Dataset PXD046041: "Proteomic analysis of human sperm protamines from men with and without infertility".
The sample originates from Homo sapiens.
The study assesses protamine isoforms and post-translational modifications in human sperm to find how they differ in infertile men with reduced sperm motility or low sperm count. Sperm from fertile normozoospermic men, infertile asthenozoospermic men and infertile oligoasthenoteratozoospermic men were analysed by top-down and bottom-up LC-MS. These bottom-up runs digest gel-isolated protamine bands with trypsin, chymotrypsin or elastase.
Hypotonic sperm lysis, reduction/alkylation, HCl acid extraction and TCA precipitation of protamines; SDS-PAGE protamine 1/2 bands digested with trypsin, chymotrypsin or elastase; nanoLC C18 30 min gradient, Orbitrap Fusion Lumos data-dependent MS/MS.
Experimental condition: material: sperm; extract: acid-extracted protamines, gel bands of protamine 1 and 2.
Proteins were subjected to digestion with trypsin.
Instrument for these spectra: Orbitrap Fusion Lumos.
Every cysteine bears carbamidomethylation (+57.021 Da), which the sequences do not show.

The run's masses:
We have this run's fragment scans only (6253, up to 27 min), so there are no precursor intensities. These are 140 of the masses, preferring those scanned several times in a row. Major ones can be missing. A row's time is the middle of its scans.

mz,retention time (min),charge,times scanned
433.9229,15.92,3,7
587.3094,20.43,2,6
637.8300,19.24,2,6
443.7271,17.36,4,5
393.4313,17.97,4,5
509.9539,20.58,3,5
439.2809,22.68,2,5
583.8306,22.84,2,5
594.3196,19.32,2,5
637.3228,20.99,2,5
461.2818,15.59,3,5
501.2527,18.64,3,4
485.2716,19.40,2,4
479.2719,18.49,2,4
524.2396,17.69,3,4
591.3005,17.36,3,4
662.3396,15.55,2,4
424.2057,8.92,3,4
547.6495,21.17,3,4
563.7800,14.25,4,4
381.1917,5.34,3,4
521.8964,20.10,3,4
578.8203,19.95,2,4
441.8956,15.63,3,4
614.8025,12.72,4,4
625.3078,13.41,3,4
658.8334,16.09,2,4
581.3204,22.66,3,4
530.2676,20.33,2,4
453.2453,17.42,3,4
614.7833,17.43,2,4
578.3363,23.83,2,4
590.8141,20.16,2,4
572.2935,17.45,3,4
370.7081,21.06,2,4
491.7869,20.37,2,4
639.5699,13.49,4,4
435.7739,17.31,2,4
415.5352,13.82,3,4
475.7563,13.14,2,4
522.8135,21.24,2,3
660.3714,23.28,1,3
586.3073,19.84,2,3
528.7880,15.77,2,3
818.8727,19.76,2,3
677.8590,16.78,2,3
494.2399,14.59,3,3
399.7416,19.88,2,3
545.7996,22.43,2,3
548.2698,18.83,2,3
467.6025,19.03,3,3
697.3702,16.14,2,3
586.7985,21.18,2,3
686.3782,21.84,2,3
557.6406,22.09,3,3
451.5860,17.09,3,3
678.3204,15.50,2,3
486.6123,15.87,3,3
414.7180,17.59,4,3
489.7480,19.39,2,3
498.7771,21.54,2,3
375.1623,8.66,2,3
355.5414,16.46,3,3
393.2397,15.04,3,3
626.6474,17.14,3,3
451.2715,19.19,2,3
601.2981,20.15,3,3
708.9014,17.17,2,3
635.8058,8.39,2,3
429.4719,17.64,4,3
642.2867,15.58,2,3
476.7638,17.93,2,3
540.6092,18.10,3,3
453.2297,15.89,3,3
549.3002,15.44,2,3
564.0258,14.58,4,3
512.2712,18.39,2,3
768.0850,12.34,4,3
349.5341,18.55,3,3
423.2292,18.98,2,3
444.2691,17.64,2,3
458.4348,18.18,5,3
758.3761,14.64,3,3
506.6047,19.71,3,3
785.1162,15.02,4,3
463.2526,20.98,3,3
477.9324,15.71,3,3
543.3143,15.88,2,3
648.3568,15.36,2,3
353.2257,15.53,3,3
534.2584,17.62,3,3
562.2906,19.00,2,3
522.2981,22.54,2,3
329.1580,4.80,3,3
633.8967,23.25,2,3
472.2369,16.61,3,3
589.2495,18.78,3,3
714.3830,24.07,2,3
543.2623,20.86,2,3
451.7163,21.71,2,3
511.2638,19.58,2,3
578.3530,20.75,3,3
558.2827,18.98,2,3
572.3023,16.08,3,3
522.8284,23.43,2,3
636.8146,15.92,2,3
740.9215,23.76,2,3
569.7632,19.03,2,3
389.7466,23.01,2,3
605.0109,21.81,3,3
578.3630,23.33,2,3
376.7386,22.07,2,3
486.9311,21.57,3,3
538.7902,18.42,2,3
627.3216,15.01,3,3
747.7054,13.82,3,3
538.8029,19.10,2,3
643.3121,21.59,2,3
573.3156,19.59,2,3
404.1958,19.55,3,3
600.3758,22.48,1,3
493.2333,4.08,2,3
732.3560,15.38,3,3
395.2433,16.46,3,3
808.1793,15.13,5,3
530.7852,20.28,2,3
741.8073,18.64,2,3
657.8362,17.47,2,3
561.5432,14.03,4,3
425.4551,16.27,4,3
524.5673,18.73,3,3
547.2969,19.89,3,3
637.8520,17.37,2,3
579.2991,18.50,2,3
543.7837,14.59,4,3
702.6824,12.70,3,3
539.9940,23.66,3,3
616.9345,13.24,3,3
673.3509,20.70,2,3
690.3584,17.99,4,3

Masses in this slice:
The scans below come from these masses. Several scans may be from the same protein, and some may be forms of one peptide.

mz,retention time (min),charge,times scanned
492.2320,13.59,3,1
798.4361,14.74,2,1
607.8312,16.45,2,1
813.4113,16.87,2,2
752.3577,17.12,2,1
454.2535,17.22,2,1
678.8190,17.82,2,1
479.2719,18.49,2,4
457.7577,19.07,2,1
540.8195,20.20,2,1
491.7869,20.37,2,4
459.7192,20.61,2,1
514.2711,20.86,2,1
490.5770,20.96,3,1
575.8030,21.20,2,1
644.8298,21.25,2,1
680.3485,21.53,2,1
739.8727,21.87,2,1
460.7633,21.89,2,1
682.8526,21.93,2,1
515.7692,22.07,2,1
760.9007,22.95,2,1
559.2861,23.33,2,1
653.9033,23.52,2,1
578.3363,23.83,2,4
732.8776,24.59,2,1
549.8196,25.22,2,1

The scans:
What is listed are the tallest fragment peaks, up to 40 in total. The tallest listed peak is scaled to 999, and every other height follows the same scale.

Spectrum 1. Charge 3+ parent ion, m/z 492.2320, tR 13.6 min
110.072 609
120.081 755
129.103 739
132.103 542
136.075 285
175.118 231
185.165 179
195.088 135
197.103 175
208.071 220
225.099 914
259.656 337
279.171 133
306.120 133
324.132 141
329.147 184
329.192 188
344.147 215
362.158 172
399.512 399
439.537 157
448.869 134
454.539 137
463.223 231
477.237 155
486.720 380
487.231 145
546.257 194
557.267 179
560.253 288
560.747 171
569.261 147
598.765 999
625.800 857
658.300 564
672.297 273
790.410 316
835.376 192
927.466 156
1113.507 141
Match: SHHGEHERPEFI
Assignment confidence: very strong
Marked peaks:
b10 2+	598.765
b2	225.099
y10 2+	625.800
imm. F	120.081
imm. H	110.072
y1	132.103
y6	790.410
b11 2+	672.297
y11 3+	463.223
b3-H2O	344.147
y9 2+	557.267
a2	197.103
b3	362.158
y7	927.466
internal HGE	324.132
internal HG	195.088
y2	279.171
internal HGE-H2O	306.120

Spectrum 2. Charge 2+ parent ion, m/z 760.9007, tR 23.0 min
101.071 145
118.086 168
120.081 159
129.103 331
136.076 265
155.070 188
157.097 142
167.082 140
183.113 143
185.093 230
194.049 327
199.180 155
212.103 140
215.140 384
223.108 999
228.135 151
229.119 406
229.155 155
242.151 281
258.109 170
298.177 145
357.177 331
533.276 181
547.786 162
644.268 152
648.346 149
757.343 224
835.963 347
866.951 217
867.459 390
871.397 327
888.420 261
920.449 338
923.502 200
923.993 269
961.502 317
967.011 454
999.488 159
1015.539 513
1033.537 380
Match: AAEKGYSVGGLLQEV
Assignment confidence: weak
Marked peaks:
b11-H2O	1015.539
y2-H2O	229.119
b11	1033.537
b10	920.449
y3-H2O	357.177
imm. Y	136.076
y1	118.086
internal GGL	228.135
imm. Q	101.071

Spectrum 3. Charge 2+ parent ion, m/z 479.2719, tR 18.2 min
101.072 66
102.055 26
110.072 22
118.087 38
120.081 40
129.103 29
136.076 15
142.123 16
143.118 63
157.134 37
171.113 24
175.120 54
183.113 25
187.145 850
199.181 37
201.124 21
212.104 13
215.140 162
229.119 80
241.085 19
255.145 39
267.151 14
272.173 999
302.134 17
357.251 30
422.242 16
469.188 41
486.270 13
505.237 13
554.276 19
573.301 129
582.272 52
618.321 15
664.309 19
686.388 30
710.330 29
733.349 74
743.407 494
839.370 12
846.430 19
Match: TIGISVDPR
Assignment confidence: very strong
Marked peaks:
y2	272.173
a2	187.145
y7	743.407
b2	215.140
y5	573.301
internal IG-CO	143.118
y1	175.120
y2-NH3	255.145
y6	686.388
internal IS-H2O	183.113
internal IG	171.113
internal IS	201.124
internal SVD	302.134
y4	486.270

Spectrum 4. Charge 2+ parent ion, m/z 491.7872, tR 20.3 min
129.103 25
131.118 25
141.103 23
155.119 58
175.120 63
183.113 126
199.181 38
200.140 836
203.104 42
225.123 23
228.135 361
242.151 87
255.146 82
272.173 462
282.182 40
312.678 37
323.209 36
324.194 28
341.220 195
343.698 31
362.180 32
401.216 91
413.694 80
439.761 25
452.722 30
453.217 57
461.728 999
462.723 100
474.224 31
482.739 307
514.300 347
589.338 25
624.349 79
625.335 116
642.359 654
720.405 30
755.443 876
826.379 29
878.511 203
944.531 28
Match: NLLQIEPR
Assignment confidence: very strong
Marked peaks:
y6	755.443
a2	200.140
y5	642.359
y2	272.173
b2	228.135
y4	514.300
b3	341.220
y5-NH3	625.335
y3	401.216
internal LQ	242.151
y2-NH3	255.146
y5-H2O	624.349
y1	175.120
y5-H2O 2+	312.678
b3-H2O	323.209
b3-NH3	324.194

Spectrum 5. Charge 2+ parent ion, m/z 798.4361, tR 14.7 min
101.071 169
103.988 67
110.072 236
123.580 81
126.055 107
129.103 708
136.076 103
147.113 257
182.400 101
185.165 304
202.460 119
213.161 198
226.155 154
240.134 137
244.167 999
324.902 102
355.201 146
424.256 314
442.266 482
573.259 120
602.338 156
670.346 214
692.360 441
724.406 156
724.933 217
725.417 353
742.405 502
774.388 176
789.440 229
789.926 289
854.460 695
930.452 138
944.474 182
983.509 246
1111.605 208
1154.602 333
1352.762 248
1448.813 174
Match: LVGSQKEPSEVPTPK
Assignment confidence: very strong
Marked peaks:
y2	244.167
y1-H2O	129.103
y8	854.460
b7	742.405
y4	442.266
y13 2+	692.360
b11	1154.602
y4-H2O	424.256
a2	185.165
precursor-NH3 2+	789.926
y1	147.113
y9	983.509
precursor-H2O 2+	789.440
y10	1111.605
b2	213.161
imm. Q	101.071
b7-H2O	724.406
y2-H2O	226.155

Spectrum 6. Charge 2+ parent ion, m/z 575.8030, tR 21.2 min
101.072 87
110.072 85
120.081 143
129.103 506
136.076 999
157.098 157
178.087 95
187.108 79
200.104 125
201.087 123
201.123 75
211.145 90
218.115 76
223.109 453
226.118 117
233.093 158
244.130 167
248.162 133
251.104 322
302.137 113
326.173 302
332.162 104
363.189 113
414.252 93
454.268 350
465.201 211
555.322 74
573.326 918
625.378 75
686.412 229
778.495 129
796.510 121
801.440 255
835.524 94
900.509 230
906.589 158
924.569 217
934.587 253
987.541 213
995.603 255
Match: YSVDIPLDKT
Assignment confidence: very strong
Marked peaks:
imm. Y	136.076
y5	573.326
a2	223.109
internal PLDK	454.268
b2	251.104
internal DIP	326.173
y7	801.440
y8	900.509
y6	686.412
y9	987.541
b4	465.201
internal DK	244.130
b2-H2O	233.093
y2	248.162
internal SVD	302.137
y3	363.189
b3-H2O	332.162
internal IP	211.145
internal SV	187.108
y5-H2O	555.322

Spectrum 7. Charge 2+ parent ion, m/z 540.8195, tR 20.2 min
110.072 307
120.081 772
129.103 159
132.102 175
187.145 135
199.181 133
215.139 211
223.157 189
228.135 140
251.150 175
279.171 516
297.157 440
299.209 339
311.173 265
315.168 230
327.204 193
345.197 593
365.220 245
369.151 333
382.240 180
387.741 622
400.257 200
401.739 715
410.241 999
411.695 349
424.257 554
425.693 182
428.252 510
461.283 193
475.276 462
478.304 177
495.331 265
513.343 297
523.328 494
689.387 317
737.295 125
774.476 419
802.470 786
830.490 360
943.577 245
Match: HLRQPGIFL
Assignment confidence: very strong
Marked peaks:
b7	802.470
imm. F	120.081
b7 2+	401.739
b6 2+	345.197
y2	279.171
b8 2+	475.276
a7	774.476
y7	830.490
b6	689.387
imm. H	110.072
y8	943.577
a2	223.157
y1	132.102
b2	251.150

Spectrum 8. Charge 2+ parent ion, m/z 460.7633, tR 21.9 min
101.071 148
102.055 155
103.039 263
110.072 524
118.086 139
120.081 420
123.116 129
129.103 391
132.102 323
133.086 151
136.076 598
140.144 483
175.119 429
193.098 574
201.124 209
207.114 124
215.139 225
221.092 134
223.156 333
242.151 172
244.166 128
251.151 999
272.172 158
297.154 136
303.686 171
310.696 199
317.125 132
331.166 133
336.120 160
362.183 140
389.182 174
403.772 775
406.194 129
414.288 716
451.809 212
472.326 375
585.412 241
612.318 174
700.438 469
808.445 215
Match: GYDIALLR
Assignment confidence: very strong
Marked peaks:
imm. Y	136.076
a2	193.098
y6	700.438
y1	175.119
y4	472.326
y5	585.412
b3	336.120
b2	221.092

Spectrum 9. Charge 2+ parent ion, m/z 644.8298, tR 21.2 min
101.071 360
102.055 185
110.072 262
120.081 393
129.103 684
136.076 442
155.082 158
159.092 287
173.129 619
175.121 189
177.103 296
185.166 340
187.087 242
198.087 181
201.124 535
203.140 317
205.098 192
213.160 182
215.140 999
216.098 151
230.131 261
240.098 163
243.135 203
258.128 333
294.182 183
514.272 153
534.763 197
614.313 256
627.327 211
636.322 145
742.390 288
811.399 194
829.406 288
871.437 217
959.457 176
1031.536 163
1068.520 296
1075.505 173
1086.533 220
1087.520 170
Match: AWKQDLEQSLA
Assignment confidence: very strong
Marked peaks:
imm. Q	101.071
b2	258.128
y2	203.140
b9-H2O	1068.520
b6	742.390
imm. W	159.092
a2	230.131
b9	1086.533
b7	871.437
b9-H2O 2+	534.763
imm. E	102.055
y9	1031.536
b4	514.272
precursor-NH3 2+	636.322

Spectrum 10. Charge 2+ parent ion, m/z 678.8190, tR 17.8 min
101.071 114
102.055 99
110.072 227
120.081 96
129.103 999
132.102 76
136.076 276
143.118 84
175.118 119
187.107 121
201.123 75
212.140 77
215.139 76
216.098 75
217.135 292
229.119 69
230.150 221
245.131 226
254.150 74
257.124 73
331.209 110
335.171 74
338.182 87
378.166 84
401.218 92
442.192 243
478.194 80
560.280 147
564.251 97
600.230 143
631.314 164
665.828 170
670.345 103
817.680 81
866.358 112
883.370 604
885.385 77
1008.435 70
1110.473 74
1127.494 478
Match: TKPFPWGDGNHT
Assignment confidence: moderate
Marked peaks:
y8	883.370
y10	1127.494
y8 2+	442.192
imm. H	110.072
b2	230.150
y1-H2O	102.055
y10 2+	564.251
imm. F	120.081
b2-H2O	212.140
y10-NH3	1110.473
y2	257.124

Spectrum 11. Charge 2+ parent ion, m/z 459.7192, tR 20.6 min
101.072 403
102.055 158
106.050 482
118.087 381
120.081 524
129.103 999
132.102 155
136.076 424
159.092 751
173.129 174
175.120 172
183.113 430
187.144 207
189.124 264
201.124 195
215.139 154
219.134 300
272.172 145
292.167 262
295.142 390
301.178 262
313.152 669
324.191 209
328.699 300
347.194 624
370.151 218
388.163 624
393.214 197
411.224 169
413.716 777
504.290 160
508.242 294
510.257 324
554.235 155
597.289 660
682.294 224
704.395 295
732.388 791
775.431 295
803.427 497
Match: NSWPSQIS
Assignment confidence: strong
Marked peaks:
imm. W	159.092
internal PSQ	313.152
y3	347.194
b3	388.163
y1	106.050
imm. Q	101.072
internal PSQ-H2O	295.142
y2	219.134
b6-H2O	682.294
b3-H2O	370.151
y2-H2O	201.124
b5-H2O	554.235

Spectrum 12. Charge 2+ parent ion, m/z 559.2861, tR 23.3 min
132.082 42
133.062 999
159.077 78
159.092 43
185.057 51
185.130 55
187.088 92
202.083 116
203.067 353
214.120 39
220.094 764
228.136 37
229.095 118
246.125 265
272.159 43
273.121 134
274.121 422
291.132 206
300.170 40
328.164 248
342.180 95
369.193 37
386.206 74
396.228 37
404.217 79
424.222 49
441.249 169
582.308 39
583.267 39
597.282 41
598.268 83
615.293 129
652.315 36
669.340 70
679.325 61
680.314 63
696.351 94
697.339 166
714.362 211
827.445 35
Match: SWINNVIASN
Assignment confidence: very strong
Marked peaks:
y1	133.062
y2	220.094
b2	274.121
y2-NH3	203.067
a2	246.125
internal NNV	328.164
b6	714.362
y3	291.132
internal INNV	441.249
b6-NH3	697.339
y3-H2O	273.121
b5	615.293
internal NN	229.095
y2-H2O	202.083
internal INN	342.180
b6-H2O	696.351
b5-NH3	598.268
y4	404.217
internal AS	159.077
y4-H2O	386.206
internal IA	185.130
imm. W	159.092
b5-H2O	597.282
internal WI	300.170
internal NV	214.120
b3-H2O	369.193
internal IN	228.136
b7	827.445

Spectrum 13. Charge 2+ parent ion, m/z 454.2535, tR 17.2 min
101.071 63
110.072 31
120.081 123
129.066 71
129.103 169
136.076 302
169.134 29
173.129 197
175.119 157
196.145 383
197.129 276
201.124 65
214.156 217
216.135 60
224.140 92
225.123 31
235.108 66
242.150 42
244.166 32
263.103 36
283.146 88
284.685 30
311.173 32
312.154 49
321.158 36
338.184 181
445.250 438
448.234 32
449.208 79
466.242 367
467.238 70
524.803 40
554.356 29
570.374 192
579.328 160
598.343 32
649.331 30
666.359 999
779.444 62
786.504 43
Match: QISLQYR
Assignment confidence: very strong
Marked peaks:
y5	666.359
precursor-H2O 2+	445.250
y3	466.242
imm. Y	136.076
a2	214.156
internal IS-CO	173.129
y2	338.184
y4	579.328
y1	175.119
b2-H2O	224.140
internal IS	201.124
a1	101.071
y6	779.444
b3-NH3	312.154
b2	242.150
y2-NH3	321.158
b3-H2O	311.173
y3-H2O	448.234
b2-NH3	225.123
y5-NH3	649.331

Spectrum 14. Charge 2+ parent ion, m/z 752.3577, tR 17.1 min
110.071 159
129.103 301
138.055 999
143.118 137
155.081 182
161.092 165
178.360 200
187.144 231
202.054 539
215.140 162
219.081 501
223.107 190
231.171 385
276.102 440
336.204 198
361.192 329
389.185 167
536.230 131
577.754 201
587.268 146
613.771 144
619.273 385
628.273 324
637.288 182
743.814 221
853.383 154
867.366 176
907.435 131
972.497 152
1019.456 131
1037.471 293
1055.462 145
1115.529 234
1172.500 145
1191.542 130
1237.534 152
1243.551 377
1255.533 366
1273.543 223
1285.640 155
Match: AM(ox)GINNTHTDTTIV
Assignment confidence: moderate
Marked peaks:
b2	219.081
b3	276.102
y2	231.171
b12-H2O	1255.533
a4	361.192
b12-H2O 2+	628.273
y10	1115.529
b12	1273.543
b11-H2O 2+	577.754
b2-CH4SO	155.081
b12 2+	637.288
b4	389.185
imm. H	110.071
y12	1285.640
b11	1172.500
b10 2+	536.230

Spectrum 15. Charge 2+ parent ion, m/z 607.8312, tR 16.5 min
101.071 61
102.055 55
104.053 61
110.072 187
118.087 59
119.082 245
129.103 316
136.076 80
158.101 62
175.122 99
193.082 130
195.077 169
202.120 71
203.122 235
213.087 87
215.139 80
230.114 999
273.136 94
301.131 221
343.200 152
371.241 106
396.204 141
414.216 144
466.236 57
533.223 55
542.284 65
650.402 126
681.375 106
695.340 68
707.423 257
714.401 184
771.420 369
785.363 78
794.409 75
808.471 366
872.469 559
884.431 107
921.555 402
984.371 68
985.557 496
Match: TQLTGPVM(ox)PVR
Assignment confidence: strong
Marked peaks:
b2	230.114
y8	872.469
y9	985.557
y9-CH4SO	921.555
y7	771.420
y8-CH4SO	808.471
y7-CH4SO	707.423
y6	714.401
b3	343.200
y6-CH4SO	650.402
y3	371.241
y1	175.122
b2-NH3	213.087
internal LT	215.139
a2	202.120
imm. Q	101.071
imm. M	104.053

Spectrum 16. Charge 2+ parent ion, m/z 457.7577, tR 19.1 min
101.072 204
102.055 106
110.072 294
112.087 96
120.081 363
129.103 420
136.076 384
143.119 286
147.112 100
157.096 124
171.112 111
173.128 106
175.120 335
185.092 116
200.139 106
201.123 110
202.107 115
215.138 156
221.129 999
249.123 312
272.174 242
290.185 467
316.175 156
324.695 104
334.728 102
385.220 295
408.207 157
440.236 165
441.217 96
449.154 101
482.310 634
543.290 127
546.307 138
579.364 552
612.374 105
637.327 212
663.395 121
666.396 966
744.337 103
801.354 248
Match: TFSPPLPR
Assignment confidence: very strong
Marked peaks:
a2	221.129
y6	666.396
y4	482.310
y5	579.364
y5 2+	290.185
imm. F	120.081
y1	175.120
b2	249.123
y2	272.174
internal SP-CO	157.096
internal SP	185.092
y6-H2O 2+	324.695
imm. R-NH3	112.087

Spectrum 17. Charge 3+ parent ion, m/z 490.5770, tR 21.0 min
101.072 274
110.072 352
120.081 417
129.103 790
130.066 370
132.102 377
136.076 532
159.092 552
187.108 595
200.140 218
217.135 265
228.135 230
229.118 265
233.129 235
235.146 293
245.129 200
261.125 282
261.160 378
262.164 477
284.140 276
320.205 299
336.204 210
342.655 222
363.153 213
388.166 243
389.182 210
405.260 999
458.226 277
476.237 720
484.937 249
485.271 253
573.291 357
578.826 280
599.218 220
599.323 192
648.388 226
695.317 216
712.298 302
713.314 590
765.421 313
Match: TKPFPWGDGNHTL
Assignment confidence: weak
Marked peaks:
y7	713.314
imm. W	159.092
imm. F	120.081
y1	132.102
imm. H	110.072
y7-H2O	695.317

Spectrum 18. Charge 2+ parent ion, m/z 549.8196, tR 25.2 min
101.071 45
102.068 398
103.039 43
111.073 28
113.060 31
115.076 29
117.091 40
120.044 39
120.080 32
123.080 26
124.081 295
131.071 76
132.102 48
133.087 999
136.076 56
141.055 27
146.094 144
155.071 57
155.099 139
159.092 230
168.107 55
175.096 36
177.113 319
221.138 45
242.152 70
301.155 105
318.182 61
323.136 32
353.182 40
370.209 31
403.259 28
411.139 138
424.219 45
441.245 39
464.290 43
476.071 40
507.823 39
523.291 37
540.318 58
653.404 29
Match: QLQAVLQWI
Assignment confidence: strong
Marked peaks:
imm. W	159.092
b2	242.152
y2	318.182
b5	540.318
y1	132.102
a1	101.071
b4-NH3	424.219
b3-NH3	353.182
b4	441.245
b5-NH3	523.291
b3	370.209
b6	653.404

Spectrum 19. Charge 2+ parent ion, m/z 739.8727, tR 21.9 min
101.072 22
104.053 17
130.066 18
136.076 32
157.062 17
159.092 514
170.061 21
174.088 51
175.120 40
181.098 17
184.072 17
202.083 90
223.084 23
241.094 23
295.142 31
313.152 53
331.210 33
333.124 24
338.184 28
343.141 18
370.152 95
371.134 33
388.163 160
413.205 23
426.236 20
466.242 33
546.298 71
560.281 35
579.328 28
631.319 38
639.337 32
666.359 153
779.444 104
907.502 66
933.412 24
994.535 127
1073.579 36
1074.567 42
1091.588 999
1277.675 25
Relative to scan 11, the neutral mass is about 560.31 Da heavier. Recurring here: scan 11's b3. Shifted by that mass: that scan's y1 to 666.359 (y5 here), y2 to 779.444 (y6 here), y3 to 907.502 (y7 here).
Match: NSWPSQISLQYR
Assignment confidence: very strong
Marked peaks:
y9	1091.588
imm. W	159.092
b3	388.163
y5	666.359
y8	994.535
y6	779.444
b3-H2O	370.152
b2	202.083
y9 2+	546.298
y7	907.502
internal PSQ	313.152
a2	174.088
y9-NH3	1074.567
y1	175.120
y9-H2O	1073.579
y3	466.242
b3-NH3	371.134
imm. Y	136.076
y10 2+	639.337
internal PSQ-H2O	295.142
y2	338.184
y4	579.328
y10	1277.675
imm. Q	101.072
internal PSQI	426.236
b2-H2O	184.072

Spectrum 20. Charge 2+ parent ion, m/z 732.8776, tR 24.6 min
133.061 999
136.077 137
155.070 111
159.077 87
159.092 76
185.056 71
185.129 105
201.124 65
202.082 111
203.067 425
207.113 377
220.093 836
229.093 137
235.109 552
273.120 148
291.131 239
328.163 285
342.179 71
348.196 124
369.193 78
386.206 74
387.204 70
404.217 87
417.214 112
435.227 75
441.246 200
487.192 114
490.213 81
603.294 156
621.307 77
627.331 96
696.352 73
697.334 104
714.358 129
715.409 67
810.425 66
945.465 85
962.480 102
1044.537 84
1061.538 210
Compared with scan 12, this peptide measures about 347.18 Da heavier. Shared peaks include that scan's y1, y2, y3 and y4. Shifted by that mass: that scan's b2 to 621.307 (b5 here), b5 to 962.480 (b8 here), b6 to 1061.538 (b9 here).
Match: AYISWINNVIASN
Assignment confidence: very strong
Marked peaks:
y1	133.061
y2	220.093
b2	235.109
y2-NH3	203.067
a2	207.113
internal NNV	328.163
y3	291.131
b9	1061.538
internal INNV	441.246
b5-H2O	603.294
y3-H2O	273.120
imm. Y	136.077
internal NN	229.093
b3	348.196
b4-H2O	417.214
y2-H2O	202.082
internal IA	185.129
b8	962.480
internal AS	159.077
y4	404.217
internal ISW-H2O	369.193
b5	621.307
imm. W	159.092
b4	435.227
y4-H2O	386.206
internal INN	342.179
internal ISW	387.204
internal IS	201.124

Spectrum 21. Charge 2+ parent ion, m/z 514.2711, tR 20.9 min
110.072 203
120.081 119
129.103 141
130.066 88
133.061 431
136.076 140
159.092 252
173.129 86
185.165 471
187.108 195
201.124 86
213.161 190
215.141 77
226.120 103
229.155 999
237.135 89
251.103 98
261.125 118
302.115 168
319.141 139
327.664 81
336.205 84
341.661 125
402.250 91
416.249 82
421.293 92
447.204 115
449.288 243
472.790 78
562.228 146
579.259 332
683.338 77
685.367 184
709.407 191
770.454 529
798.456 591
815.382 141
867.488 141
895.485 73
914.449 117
Match: IVVHPYWN
Assignment confidence: very strong
Marked peaks:
a2	185.165
y1	133.061
y4	579.259
imm. W	159.092
b4	449.288
imm. H	110.072
b6	709.407
b2	213.161
y2-NH3	302.115
y4-NH3	562.228
y6	815.382
a7	867.488
imm. Y	136.076
y2	319.141
internal PY	261.125
y7	914.449
internal PYW	447.204
a4	421.293
internal VH	237.135
internal VVH	336.205
b7	895.485

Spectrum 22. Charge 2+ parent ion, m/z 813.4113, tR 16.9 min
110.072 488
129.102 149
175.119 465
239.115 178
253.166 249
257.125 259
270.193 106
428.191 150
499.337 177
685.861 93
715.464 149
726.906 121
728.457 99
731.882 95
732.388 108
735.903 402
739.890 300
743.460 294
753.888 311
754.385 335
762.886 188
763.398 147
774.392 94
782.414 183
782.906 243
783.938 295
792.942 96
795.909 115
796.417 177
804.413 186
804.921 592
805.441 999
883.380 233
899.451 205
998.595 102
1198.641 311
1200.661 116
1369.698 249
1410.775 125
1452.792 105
Match: IRTKPFPWGDGNHT
Assignment confidence: strong
Marked peaks:
imm. H	110.072
b13 2+ iso1	754.385
b10	1198.641
b13 2+	753.888
b6	743.460
y2	257.125
b12	1369.698
b2-NH3	253.166
y8	883.380
precursor-H2O 2+	804.413
y2-H2O	239.115
b4	499.337
y4	428.191
a6	715.464
b2	270.193

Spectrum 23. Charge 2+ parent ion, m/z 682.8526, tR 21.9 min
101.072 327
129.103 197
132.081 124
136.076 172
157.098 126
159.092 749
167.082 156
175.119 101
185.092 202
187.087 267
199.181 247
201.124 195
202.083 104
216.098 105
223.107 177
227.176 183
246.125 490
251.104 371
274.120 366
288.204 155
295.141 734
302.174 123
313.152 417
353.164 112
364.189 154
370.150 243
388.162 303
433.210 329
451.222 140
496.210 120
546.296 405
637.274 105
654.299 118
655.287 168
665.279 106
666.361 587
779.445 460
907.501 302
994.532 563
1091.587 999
Against scan 19, the neutral mass is about 114.04 Da lighter. Recurring here: that scan's y1, y5, y6, y7, y8, y9 and y9 2+. Moved by the same mass: that scan's b3 to 274.120 (b2 here).
Match: SWPSQISLQYR
Assignment confidence: very strong
Marked peaks:
y9	1091.587
imm. W	159.092
internal PSQ-H2O	295.141
y5	666.361
y8	994.532
a2	246.125
y6	779.445
internal PSQ	313.152
y9 2+	546.296
b2	274.120
imm. Q	101.072
y7	907.501
internal PS	185.092
internal IS	201.124
imm. Y	136.076
internal PS-H2O	167.082
internal PS-CO	157.098
b3-H2O	353.164
internal SQ	216.098
y1	175.119

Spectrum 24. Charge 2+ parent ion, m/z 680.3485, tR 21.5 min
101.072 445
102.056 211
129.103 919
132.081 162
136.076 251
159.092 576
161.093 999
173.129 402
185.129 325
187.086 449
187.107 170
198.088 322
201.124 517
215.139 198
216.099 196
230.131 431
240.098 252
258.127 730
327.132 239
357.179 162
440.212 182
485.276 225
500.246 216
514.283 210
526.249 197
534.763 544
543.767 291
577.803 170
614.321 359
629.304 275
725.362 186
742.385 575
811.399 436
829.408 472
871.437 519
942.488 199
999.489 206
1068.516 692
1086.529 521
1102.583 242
Compared with scan 9, this peptide measures about 71.04 Da heavier. Recurring here: scan 9's b2, b4, b6, b7 and b9. Moved by the same mass: that scan's y9 to 1102.583 (y10 here).
Match: AWKQDLEQSLAA
Assignment confidence: very strong
Marked peaks:
y2	161.093
b2	258.127
b9-H2O	1068.516
imm. W	159.092
b6	742.385
b9-H2O 2+	534.763
b9	1086.529
b7	871.437
internal SL	201.124
y8-NH3	829.408
imm. Q	101.072
a2	230.131
internal SL-CO	173.129
internal LA	185.129
internal QS-H2O	198.088
b9 2+	543.767
b5	629.304
y10	1102.583
internal KQDL	485.276
b8 2+	500.246
imm. E	102.056
b4	514.283
b8	999.489
internal QS	216.099
b6-NH3	725.362
internal QDL	357.179

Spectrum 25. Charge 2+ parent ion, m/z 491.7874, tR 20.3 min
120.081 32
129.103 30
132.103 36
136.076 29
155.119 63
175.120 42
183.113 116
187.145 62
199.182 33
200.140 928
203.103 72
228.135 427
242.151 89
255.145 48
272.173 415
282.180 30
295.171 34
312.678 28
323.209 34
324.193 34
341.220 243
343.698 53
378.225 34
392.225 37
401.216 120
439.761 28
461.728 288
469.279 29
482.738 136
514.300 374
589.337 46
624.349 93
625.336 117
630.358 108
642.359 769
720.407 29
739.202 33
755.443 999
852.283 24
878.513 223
Same precursor as scan 4 and at about the same time. Recurring here: that scan's b2, b3, y1, y2, y3, y4, y5 and y6.
Match: NLLQIEPR
Assignment confidence: very strong
Marked peaks:
y6	755.443
a2	200.140
y5	642.359
b2	228.135
y2	272.173
y4	514.300
b3	341.220
y3	401.216
y5-NH3	625.336
y5-H2O	624.349
internal LQ	242.151
y2-NH3	255.145
y1	175.120
y6 2+	378.225
b3-H2O	323.209
b3-NH3	324.193
b4	469.279
y5-H2O 2+	312.678

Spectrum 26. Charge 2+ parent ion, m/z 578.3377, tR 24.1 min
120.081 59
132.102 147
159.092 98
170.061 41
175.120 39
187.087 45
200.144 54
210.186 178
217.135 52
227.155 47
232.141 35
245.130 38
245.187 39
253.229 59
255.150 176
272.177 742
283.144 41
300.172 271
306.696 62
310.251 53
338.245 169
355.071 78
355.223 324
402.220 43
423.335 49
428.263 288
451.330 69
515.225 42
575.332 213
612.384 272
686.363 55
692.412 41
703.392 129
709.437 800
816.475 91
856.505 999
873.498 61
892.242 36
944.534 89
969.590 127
Match: WIFPPQVLR
Assignment confidence: very strong
Marked peaks:
y7	856.505
y6	709.437
a2	272.177
y6 2+	355.223
y5	612.384
b2	300.172
y8	969.590
imm. W	159.092
y5 2+	306.696
imm. F	120.081
internal FP-CO	217.135
y6-NH3	692.412
y1	175.120
internal FP	245.130

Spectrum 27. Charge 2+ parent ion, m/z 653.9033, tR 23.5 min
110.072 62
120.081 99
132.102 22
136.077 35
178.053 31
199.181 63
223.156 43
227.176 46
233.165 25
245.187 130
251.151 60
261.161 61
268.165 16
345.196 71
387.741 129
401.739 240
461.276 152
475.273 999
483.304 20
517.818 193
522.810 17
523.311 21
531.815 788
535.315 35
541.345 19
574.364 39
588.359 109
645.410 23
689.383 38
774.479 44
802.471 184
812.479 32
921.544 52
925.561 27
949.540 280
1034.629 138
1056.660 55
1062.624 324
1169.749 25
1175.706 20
Against scan 7, the neutral mass is about 226.17 Da heavier. The peaks in common include scan 7's b2, b6, b6 2+, b7, b7 2+, b8 2+ and y1. Shifted by that mass: that scan's y7 to 1056.660 (y9 here), y8 to 1169.749 (y10 here).
Match: HLRQPGIFLIL
Assignment confidence: very strong
Marked peaks:
b8 2+	475.273
b9 2+	531.815
b9	1062.624
b8	949.540
b7 2+	401.739
b7	802.471
a9	1034.629
y2	245.187
b10 2+	588.359
imm. F	120.081
b6 2+	345.196
imm. H	110.072
internal IF	261.161
b2	251.151
y9	1056.660
a8	921.544
y2-H2O	227.176
a7	774.479
a2	223.156
b6	689.383
b4	535.315
y10	1169.749
internal IF-CO	233.165
y1	132.102
b9-H2O 2+ iso1	523.311
b10	1175.706
b9-H2O 2+	522.810
internal PGI	268.165

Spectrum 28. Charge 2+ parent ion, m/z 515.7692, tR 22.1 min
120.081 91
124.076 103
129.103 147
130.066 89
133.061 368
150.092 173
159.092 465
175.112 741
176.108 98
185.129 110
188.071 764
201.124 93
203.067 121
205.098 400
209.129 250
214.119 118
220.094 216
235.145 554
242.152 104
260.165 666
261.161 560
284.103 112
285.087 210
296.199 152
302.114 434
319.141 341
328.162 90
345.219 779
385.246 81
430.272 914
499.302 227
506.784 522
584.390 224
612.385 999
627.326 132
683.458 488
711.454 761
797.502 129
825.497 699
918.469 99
Against scan 12, the neutral mass is about 87.03 Da lighter. Shared peaks include that scan's y1 and y2. Shifted by that mass: that scan's b6 to 627.326 (b5 here).
Match: WINNVIASN
Assignment confidence: moderate
Marked peaks:
imm. W	159.092
y1	133.061
y2	220.094
b5	627.326
y2-NH3	203.067

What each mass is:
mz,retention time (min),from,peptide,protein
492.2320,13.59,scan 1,SHHGEHERPEFI,COX6A1
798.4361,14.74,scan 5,LVGSQKEPSEVPTPK,HMGA1
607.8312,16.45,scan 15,TQLTGPVM(ox)PVR,RPL13
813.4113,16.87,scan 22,IRTKPFPWGDGNHT,COX6A1
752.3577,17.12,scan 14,AM(ox)GINNTHTDTTIV (uncertain),"P3R3URF, if the peptide is right"
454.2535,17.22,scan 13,QISLQYR,CELA1
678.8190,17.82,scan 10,TKPFPWGDGNHT (uncertain),"COX6A1, if the peptide is right"
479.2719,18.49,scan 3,TIGISVDPR,RPL13
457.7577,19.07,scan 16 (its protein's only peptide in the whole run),TFSPPLPR,IL4I1 (rests on one peptide)
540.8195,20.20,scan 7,HLRQPGIFL,P3R3URF
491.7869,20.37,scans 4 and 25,NLLQIEPR,TOMM34
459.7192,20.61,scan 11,NSWPSQIS,CELA1
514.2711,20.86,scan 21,IVVHPYWN,CELA1
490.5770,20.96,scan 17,TKPFPWGDGNHTL (uncertain),"COX6A1, if the peptide is right"
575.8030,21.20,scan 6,YSVDIPLDKT,RPL27
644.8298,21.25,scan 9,AWKQDLEQSLA,CIMIP3
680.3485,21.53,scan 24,AWKQDLEQSLAA,CIMIP3
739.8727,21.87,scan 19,NSWPSQISLQYR,CELA1
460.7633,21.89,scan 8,GYDIALLR,CELA1
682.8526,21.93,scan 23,SWPSQISLQYR,CELA1
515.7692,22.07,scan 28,WINNVIASN (uncertain),"CELA1, if the peptide is right"
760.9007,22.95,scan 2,AAEKGYSVGGLLQEV (uncertain),"AKAP4, if the peptide is right"
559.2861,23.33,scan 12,SWINNVIASN,CELA1
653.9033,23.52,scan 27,HLRQPGIFLIL,P3R3URF
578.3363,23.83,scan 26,WIFPPQVLR,P3R3URF
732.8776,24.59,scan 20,AYISWINNVIASN,CELA1
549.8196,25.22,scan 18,QLQAVLQWI,AKAP4

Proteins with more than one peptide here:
- Scans 1 and 22: 2 peptides of Cytochrome c oxidase subunit 6A1, mitochondrial (COX6A1, P12074). These scans cover residues 61-72 and 79-92 of its 109 residues. Scans 10 and 17 may belong here too.
- Scans 3 and 15: 2 peptides of Large ribosomal subunit protein eL13 (RPL13, P26373). These scans cover residues 93-101 and 148-158 of its 211 residues.
- Scans 7, 26 and 27: 3 peptides of PIK3R3 upstream open reading frame protein (P3R3URF, A0A087WWA1). These scans cover residues 76-95 of its 95 residues. Scan 14 may belong here too.
- Scans 8, 11, 12, 13, 19, 20, 21 and 23: 8 peptides of Chymotrypsin-like elastase family member 1 (CELA1, Q9UNI1). These scans cover residues 28-39, 95-102, 109-116 and 246-258 of its 258 residues. Scan 28 may belong here too.
- Scans 9 and 24: 2 peptides of Ciliary microtubule inner protein 3 (CIMIP3, X6R8D5). These scans cover residues 33-44 of its 112 residues.